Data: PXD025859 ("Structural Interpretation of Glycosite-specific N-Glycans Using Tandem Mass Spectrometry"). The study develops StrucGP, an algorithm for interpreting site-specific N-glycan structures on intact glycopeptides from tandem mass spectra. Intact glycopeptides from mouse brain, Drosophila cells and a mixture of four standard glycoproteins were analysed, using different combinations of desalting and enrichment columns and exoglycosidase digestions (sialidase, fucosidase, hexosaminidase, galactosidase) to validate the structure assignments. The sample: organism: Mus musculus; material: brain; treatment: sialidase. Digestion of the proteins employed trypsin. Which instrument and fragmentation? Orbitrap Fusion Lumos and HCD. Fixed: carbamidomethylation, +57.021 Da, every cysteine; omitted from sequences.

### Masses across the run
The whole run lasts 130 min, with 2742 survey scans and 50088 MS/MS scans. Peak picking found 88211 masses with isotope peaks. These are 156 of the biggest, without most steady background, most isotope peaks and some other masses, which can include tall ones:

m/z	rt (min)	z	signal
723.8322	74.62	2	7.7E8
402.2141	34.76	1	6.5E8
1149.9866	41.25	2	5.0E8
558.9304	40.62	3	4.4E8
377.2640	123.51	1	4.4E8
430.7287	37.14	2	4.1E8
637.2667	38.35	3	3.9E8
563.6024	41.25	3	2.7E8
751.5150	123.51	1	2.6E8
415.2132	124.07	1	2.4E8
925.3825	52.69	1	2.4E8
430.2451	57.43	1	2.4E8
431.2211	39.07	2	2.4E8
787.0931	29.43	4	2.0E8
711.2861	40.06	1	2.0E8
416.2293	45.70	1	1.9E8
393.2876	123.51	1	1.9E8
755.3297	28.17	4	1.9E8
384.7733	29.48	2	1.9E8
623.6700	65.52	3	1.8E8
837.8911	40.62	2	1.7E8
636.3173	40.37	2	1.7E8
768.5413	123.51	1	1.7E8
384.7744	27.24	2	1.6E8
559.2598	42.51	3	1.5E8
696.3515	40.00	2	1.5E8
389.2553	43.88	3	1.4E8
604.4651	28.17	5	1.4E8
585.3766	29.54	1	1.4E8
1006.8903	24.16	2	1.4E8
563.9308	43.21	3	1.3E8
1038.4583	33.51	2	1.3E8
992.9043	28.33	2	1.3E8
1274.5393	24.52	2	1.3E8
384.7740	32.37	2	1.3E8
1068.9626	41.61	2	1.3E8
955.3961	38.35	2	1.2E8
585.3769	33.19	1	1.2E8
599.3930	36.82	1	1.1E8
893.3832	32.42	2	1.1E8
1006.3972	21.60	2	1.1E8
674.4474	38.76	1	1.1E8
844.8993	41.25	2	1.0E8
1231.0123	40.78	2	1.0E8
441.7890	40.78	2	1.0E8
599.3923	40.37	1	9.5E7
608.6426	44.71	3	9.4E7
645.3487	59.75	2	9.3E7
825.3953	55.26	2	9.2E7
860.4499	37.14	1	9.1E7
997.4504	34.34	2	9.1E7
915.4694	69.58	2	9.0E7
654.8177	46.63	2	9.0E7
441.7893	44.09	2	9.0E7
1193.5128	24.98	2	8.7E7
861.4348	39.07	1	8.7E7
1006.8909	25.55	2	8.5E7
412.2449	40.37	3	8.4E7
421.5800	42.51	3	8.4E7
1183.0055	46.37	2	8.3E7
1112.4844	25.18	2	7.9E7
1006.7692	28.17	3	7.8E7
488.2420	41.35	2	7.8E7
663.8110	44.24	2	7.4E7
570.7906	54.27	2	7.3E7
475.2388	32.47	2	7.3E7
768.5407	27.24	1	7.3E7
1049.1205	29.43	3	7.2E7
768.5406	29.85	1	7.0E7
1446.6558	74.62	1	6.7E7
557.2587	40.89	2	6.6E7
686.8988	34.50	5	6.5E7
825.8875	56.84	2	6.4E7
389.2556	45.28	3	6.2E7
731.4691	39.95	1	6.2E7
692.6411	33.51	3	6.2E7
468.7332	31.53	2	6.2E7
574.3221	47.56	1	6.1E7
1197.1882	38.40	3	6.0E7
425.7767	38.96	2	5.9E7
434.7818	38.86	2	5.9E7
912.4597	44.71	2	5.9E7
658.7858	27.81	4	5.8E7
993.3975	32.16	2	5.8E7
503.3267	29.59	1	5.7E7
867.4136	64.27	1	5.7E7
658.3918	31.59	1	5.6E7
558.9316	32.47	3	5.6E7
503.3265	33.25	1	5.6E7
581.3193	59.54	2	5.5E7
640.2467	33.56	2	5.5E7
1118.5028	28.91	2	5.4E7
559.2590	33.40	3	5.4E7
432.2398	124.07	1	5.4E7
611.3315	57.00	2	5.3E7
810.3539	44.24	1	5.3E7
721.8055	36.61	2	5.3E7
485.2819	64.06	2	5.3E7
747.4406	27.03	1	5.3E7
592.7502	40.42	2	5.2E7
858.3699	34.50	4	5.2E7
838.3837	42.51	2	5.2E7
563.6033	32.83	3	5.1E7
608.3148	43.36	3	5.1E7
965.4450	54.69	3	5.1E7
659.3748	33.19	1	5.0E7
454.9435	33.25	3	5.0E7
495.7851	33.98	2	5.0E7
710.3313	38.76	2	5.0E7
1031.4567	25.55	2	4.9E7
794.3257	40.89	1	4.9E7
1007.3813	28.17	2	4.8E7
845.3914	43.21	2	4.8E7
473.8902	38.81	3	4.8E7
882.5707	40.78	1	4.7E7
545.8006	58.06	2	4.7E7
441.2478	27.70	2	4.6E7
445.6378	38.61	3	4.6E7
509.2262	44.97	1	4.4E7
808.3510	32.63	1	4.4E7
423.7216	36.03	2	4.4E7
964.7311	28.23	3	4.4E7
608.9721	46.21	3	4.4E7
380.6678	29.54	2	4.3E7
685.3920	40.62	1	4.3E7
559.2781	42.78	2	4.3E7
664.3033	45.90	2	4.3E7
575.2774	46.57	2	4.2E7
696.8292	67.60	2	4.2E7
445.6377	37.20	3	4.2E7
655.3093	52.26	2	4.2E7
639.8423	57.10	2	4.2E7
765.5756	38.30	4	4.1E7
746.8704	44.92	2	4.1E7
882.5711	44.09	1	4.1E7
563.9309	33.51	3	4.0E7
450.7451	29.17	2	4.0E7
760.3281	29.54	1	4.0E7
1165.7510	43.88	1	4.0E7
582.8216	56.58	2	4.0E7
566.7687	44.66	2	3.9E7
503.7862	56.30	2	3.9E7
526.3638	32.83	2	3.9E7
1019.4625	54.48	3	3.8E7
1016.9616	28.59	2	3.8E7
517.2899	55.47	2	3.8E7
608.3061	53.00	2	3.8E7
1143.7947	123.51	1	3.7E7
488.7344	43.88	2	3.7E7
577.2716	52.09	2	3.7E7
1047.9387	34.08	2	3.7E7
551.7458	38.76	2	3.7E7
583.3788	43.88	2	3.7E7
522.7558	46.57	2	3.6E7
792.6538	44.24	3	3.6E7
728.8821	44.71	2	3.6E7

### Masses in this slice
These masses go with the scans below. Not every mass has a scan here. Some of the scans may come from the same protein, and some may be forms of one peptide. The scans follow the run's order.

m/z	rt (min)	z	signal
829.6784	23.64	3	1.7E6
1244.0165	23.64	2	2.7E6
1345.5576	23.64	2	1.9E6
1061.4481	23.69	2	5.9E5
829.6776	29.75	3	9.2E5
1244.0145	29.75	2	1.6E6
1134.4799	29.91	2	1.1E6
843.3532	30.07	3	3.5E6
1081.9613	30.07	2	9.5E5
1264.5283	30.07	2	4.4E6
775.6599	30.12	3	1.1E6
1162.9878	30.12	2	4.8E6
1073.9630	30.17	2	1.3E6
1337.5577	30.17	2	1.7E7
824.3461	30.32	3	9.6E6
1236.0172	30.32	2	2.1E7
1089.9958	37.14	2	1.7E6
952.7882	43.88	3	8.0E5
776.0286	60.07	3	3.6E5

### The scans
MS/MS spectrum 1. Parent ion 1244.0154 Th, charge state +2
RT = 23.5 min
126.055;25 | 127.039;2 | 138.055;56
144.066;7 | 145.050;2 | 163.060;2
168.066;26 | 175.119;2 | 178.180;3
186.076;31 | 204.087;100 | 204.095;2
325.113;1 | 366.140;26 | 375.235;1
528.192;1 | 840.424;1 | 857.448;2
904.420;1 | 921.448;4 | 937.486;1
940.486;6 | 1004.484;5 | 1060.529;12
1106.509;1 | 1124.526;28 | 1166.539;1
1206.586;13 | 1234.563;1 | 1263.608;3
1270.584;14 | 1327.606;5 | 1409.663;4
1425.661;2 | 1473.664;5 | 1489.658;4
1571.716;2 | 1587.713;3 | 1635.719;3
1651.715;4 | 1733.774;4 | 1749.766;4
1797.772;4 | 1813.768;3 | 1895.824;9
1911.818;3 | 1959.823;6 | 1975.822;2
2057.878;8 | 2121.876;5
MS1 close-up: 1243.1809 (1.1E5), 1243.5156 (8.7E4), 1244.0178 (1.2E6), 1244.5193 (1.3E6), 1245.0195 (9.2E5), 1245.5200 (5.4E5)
Proposed sequence: AM(+15.99)DNVTVR, glycosylated (about 1566 Da of glycan, composition uncertain) (very likely)
Ion assignments: 138.06 is ox HexNAc fragment, 144.07 is ox HexNAc fragment, 168.07 is ox HexNAc-2H2O, 175.12 is y1, 186.08 is ox HexNAc-H2O, 204.09 is ox HexNAc, 366.14 is ox HexHexNAc, 375.24 is y3, 528.19 is ox Hex2HexNAc, 921.45 is Y0, 1124.53 is Y1, 1270.58 is Y1+Fuc, 1327.61 is Y2, 1473.66 is Y2+Fuc, 1489.66 is Y3, 1651.72 is Y4, 1813.77 is Y5

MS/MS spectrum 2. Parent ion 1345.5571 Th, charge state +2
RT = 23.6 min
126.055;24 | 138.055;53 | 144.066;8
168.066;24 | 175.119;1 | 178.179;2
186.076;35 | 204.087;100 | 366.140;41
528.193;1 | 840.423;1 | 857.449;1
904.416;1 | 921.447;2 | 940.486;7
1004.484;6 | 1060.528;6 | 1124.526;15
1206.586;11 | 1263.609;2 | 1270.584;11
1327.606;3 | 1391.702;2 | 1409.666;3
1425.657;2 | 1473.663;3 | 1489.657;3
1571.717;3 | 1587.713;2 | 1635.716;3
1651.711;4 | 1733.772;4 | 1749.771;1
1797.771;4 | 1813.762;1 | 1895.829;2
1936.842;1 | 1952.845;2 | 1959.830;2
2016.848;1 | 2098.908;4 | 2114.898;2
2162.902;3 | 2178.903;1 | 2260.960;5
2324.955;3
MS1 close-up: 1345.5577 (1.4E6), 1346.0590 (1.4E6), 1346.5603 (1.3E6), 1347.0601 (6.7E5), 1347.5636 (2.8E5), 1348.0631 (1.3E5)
Proposed sequence: no peptide assigned

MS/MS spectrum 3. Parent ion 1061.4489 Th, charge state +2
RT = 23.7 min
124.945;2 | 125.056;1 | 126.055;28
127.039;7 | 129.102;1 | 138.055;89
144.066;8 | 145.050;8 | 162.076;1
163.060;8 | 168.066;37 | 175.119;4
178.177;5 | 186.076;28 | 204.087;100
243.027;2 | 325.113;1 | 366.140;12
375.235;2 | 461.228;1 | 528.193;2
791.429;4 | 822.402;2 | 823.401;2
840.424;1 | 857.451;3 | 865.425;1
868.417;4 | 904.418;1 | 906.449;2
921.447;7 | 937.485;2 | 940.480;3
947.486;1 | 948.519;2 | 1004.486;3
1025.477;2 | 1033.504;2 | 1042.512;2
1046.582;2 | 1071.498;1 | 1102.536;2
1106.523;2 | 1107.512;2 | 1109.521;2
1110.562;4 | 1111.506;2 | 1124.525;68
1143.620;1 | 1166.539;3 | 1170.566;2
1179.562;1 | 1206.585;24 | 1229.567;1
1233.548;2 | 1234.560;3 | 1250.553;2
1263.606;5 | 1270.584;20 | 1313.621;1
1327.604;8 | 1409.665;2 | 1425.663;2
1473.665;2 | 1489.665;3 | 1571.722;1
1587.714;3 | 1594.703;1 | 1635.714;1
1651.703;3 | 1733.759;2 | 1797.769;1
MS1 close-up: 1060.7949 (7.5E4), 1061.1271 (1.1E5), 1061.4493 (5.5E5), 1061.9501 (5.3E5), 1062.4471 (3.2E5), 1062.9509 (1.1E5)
Proposed sequence: AM(+15.99)DNVTVR carrying about 1200 Da of N-glycan of unsettled composition (very likely)
Ion assignments: 138.06 is ox HexNAc fragment, 144.07 is ox HexNAc fragment, 168.07 is ox HexNAc-2H2O, 175.12 is y1, 186.08 is ox HexNAc-H2O, 204.09 is ox HexNAc, 366.14 is ox HexHexNAc, 375.24 is y3, 461.23 is Y0^2, 528.19 is ox Hex2HexNAc, 921.45 is Y0, 1124.53 is Y1, 1270.58 is Y1+Fuc, 1327.60 is Y2, 1473.67 is Y2+Fuc, 1489.67 is Y3, 1651.70 is Y4

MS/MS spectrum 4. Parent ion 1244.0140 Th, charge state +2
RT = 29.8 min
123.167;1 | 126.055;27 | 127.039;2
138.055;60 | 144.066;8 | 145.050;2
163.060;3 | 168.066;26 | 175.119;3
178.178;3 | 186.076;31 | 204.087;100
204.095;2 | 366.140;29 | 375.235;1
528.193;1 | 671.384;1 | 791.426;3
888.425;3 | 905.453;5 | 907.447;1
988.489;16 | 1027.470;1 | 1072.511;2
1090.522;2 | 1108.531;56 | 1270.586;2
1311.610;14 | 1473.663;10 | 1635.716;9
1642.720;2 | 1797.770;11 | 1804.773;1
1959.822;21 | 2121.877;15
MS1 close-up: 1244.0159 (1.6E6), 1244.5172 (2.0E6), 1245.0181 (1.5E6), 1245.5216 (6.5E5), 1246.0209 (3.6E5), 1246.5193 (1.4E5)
Proposed sequence: AMDN(+1581.56)VTVR (very likely)
Ion assignments: 138.06 is ox HexNAc fragment, 144.07 is ox HexNAc fragment, 168.07 is ox HexNAc-2H2O, 175.12 is y1, 186.08 is ox HexNAc-H2O, 204.09 is ox HexNAc, 366.14 is ox HexHexNAc, 375.24 is y3, 528.19 is ox Hex2HexNAc, 905.45 is Y0, 1108.53 is Y1, 1311.61 is Y2, 1473.66 is Y3, 1635.72 is Y4, 1797.77 is Y5

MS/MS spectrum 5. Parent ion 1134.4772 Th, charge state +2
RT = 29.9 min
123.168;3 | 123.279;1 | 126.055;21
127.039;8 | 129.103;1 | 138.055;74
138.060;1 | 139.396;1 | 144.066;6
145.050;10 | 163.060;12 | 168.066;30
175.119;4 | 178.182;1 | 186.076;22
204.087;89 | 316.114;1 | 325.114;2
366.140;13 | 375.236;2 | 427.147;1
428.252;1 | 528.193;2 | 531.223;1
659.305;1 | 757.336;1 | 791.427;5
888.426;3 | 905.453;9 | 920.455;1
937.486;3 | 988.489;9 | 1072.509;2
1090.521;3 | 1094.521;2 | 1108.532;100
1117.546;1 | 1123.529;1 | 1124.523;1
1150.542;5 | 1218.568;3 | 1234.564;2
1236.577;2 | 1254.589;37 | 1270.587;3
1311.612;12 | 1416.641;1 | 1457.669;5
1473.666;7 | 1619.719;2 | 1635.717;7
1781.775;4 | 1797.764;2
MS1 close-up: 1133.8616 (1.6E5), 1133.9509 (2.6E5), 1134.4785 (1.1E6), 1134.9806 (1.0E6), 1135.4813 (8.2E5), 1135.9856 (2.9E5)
Proposed sequence: AMDN(+1362.48)VTVR (very likely)
Ion assignments: 138.06 is ox HexNAc fragment, 144.07 is ox HexNAc fragment, 168.07 is ox HexNAc-2H2O, 175.12 is y1, 186.08 is ox HexNAc-H2O, 204.09 is ox HexNAc, 366.14 is ox HexHexNAc, 375.24 is y3, 528.19 is ox Hex2HexNAc, 531.22 is b5, 905.45 is Y0, 1108.53 is Y1, 1254.59 is Y1+Fuc, 1311.61 is Y2, 1457.67 is Y2+Fuc, 1473.67 is Y3, 1635.72 is Y4, 1797.76 is Y5

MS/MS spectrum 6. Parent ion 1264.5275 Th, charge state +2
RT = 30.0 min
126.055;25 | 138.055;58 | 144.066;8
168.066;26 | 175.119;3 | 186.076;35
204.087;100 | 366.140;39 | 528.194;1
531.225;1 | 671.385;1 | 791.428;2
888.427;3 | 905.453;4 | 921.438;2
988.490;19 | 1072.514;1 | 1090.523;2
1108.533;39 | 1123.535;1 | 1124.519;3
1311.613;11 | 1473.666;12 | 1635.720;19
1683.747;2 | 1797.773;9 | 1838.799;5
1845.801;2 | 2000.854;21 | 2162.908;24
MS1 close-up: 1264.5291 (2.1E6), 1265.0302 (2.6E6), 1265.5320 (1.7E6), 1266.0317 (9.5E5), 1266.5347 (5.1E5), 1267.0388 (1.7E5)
Proposed sequence: AMDN(+1622.58)VTVR (very likely)
Ion assignments: 138.06 is ox HexNAc fragment, 144.07 is ox HexNAc fragment, 168.07 is ox HexNAc-2H2O, 175.12 is y1, 186.08 is ox HexNAc-H2O, 204.09 is ox HexNAc, 366.14 is ox HexHexNAc, 528.19 is ox Hex2HexNAc, 531.23 is b5, 905.45 is Y0, 1108.53 is Y1, 1311.61 is Y2, 1473.67 is Y3, 1635.72 is Y4, 1797.77 is Y5

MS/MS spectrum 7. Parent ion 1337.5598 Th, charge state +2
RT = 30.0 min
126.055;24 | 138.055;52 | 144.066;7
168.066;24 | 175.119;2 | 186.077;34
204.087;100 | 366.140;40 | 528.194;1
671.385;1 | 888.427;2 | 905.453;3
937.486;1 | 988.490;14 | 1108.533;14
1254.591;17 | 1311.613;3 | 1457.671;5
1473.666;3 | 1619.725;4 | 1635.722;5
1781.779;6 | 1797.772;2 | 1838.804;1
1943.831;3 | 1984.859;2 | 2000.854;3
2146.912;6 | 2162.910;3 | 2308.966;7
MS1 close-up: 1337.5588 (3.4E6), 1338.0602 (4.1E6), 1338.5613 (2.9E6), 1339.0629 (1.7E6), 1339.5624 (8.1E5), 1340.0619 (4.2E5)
Proposed sequence: no reliable match

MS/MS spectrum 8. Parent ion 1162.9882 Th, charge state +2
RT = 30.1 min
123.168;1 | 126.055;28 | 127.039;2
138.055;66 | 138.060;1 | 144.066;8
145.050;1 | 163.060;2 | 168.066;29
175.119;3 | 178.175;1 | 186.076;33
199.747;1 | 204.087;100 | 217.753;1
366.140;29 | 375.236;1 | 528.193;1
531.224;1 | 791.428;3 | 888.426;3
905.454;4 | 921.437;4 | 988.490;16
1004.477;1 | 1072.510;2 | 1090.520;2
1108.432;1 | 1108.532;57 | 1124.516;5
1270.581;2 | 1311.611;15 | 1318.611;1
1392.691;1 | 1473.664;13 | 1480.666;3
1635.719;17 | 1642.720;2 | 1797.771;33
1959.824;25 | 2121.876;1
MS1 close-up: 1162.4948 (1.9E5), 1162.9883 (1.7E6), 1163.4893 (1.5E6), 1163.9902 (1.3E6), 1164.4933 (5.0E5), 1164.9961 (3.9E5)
Proposed sequence: AMDN(+1419.50)VTVR (very likely)
Ion assignments: 138.06 is ox HexNAc fragment, 144.07 is ox HexNAc fragment, 168.07 is ox HexNAc-2H2O, 175.12 is y1, 186.08 is ox HexNAc-H2O, 204.09 is ox HexNAc, 366.14 is ox HexHexNAc, 375.24 is y3, 528.19 is ox Hex2HexNAc, 531.22 is b5, 905.45 is Y0, 1108.53 is Y1, 1311.61 is Y2, 1473.66 is Y3, 1635.72 is Y4, 1797.77 is Y5

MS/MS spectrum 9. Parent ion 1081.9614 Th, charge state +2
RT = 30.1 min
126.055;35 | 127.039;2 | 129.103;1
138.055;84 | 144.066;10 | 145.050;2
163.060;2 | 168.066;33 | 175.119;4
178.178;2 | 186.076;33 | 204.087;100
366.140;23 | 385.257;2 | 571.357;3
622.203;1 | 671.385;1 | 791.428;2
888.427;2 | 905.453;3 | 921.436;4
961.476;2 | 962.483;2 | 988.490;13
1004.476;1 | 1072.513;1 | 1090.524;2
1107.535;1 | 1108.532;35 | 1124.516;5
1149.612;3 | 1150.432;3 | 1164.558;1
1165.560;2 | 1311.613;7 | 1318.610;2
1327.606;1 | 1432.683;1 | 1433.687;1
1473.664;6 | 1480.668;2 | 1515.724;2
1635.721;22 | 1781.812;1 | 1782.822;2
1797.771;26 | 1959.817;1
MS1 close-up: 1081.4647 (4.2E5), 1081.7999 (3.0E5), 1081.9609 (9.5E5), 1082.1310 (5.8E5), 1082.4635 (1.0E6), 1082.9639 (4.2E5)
Proposed sequence: unassigned

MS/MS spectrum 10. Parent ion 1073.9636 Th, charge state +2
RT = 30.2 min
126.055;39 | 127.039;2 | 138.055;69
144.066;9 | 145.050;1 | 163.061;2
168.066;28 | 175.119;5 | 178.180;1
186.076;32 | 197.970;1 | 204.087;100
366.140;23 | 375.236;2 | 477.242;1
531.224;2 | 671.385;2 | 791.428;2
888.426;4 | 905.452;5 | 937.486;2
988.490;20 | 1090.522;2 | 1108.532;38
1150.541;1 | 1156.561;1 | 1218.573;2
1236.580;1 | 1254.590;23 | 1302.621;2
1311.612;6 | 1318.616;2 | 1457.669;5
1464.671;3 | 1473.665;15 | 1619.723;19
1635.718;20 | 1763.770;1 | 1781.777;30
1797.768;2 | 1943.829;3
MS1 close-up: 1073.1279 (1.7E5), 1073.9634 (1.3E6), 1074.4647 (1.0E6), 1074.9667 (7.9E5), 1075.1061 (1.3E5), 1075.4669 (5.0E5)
Proposed sequence: AMDN(+1241.45)VTVR (very likely)
Ion assignments: 138.06 is ox HexNAc fragment, 144.07 is ox HexNAc fragment, 168.07 is ox HexNAc-2H2O, 175.12 is y1, 186.08 is ox HexNAc-H2O, 204.09 is ox HexNAc, 366.14 is ox HexHexNAc, 375.24 is y3, 531.22 is b5, 905.45 is Y0, 1108.53 is Y1, 1254.59 is Y1+Fuc, 1311.61 is Y2, 1457.67 is Y2+Fuc, 1473.67 is Y3, 1635.72 is Y4, 1797.77 is Y5

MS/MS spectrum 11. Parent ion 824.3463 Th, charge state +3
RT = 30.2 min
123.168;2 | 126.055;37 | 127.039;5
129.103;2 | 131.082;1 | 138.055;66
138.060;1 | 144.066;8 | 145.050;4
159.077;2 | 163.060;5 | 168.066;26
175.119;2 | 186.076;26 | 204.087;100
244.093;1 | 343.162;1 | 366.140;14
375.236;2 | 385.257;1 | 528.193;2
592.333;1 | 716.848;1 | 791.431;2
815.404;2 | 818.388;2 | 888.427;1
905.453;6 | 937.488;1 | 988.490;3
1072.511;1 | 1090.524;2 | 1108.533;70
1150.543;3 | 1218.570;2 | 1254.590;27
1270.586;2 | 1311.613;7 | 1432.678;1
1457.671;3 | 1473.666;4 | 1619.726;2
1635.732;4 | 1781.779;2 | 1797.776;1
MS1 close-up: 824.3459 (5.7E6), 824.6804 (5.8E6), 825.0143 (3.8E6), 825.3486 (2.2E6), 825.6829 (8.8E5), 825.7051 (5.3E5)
Proposed sequence: AMDN(+1565.56)VTVR (very likely)
Ion assignments: 138.06 is ox HexNAc fragment, 144.07 is ox HexNAc fragment, 168.07 is ox HexNAc-2H2O, 175.12 is y1, 186.08 is ox HexNAc-H2O, 204.09 is ox HexNAc, 366.14 is ox HexHexNAc, 375.24 is y3, 528.19 is ox Hex2HexNAc, 905.45 is Y0, 1108.53 is Y1, 1254.59 is Y1+Fuc, 1311.61 is Y2, 1457.67 is Y2+Fuc, 1473.67 is Y3, 1635.73 is Y4, 1797.78 is Y5

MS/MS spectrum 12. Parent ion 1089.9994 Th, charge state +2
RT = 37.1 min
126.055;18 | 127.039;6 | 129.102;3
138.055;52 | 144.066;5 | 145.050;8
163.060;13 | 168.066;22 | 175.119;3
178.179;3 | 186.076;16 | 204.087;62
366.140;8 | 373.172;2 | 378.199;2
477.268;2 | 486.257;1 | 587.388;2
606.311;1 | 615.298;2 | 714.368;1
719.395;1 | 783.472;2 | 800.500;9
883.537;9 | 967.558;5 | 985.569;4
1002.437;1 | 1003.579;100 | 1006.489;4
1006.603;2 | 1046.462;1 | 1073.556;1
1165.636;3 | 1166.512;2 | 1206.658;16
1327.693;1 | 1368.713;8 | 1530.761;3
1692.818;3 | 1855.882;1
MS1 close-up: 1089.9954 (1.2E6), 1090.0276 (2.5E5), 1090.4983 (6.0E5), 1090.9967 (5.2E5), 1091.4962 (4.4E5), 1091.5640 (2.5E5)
Proposed sequence: NVTVVLR plus an N-glycan near 1378 Da; its composition is open (very likely)
Ion assignments: 138.06 is ox HexNAc fragment, 144.07 is ox HexNAc fragment, 168.07 is ox HexNAc-2H2O, 175.12 is y1, 186.08 is ox HexNAc-H2O, 204.09 is ox HexNAc, 366.14 is ox HexHexNAc, 587.39 is y5, 800.50 is Y0, 1003.58 is Y1, 1206.66 is Y2, 1368.71 is Y3, 1530.76 is Y4, 1692.82 is Y5

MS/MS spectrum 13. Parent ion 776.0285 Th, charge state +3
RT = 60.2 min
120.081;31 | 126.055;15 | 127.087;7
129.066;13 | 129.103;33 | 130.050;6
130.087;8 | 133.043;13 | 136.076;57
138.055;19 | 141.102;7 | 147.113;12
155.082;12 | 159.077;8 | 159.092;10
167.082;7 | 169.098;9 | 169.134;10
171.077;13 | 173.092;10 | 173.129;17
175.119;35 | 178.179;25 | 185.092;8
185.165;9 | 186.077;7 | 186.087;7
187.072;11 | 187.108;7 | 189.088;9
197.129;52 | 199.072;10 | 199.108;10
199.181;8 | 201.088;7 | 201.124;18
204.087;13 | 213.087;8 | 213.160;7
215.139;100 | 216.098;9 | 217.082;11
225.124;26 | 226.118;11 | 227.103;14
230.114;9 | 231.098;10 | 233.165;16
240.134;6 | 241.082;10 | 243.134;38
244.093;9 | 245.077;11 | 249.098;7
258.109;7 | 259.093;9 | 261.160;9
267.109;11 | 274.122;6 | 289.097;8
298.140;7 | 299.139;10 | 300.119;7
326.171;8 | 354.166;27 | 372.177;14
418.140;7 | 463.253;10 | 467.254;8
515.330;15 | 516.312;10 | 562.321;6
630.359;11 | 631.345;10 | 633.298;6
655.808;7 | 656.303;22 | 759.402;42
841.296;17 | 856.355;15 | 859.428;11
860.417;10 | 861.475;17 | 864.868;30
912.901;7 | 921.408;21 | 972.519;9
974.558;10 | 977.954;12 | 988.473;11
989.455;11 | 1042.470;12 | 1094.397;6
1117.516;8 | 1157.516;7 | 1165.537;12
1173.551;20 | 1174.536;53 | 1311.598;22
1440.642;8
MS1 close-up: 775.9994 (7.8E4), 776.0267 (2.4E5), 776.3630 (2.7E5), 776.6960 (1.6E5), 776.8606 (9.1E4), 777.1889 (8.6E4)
Proposed sequence: EIELLCQEHGQ(+0.98)ENDDLVQR (likely); EIELLCQEHGQEN(+0.98)DDLVQR (long shot); EIELLCQEHGQENDDLVQ(+0.98)R (long shot)
The doubt is over which residue is modified.
Ion assignments (top candidate): 133.04 is immonium C(cam), 175.12 is y1, 215.14 is a2, 225.12 is b2-18, 243.13 is b2, 354.17 is b3-18, 372.18 is b3, 418.14 is CQE internal, 467.25 is b4-18, 515.33 is y4, 630.36 is y5, 656.30 is y11^2, 856.36 is y14-17^2, 859.43 is y7, 864.87 is y14^2, 912.90 is y15-17^2, 921.41 is y15^2, 977.95 is y16^2, 988.47 is y8, 1042.47 is y17^2, 1117.52 is y9, 1157.52 is y10-17, 1174.54 is y10, 1311.60 is y11, 1440.64 is y12

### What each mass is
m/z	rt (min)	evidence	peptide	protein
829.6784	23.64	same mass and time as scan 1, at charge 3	AM(+15.99)DNVTVR, glycosylated (about 1566 Da of glycan, composition uncertain)	Ntm (or a close relative)
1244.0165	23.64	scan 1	AM(+15.99)DNVTVR with an N-glycan of about 1566 Da, composition not settled	Ntm (or a close relative)
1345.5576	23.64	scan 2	unknown	-
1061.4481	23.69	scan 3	AM(+15.99)DNVTVR, glycosylated (about 1200 Da of glycan, composition uncertain)	Ntm (or a close relative)
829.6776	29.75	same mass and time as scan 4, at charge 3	AMDN(+1581.56)VTVR	Ntm (or a close relative)
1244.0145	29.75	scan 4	AMDN(+1581.56)VTVR	Ntm (or a close relative)
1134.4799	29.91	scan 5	AMDN(+1362.48)VTVR	Ntm (or a close relative)
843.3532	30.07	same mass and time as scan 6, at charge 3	AMDN(+1622.58)VTVR	Ntm (or a close relative)
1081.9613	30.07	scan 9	unknown	-
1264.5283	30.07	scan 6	AMDN(+1622.58)VTVR	Ntm (or a close relative)
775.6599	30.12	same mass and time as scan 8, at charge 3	AMDN(+1419.50)VTVR	Ntm (or a close relative)
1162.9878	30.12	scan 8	AMDN(+1419.50)VTVR	Ntm (or a close relative)
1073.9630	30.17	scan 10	AMDN(+1241.45)VTVR	Ntm (or a close relative)
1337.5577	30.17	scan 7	unknown	-
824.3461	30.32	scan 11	AMDN(+1565.56)VTVR	Ntm (or a close relative)
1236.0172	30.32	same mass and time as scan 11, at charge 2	AMDN(+1565.56)VTVR	Ntm (or a close relative)
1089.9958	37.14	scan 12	NVTVVLR plus an N-glycan near 1378 Da; its composition is open	Lamp1
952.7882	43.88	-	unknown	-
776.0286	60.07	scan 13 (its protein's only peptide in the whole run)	EIELLCQEHGQ(+0.98)ENDDLVQR (site uncertain)	Mapre2 (rests on one peptide)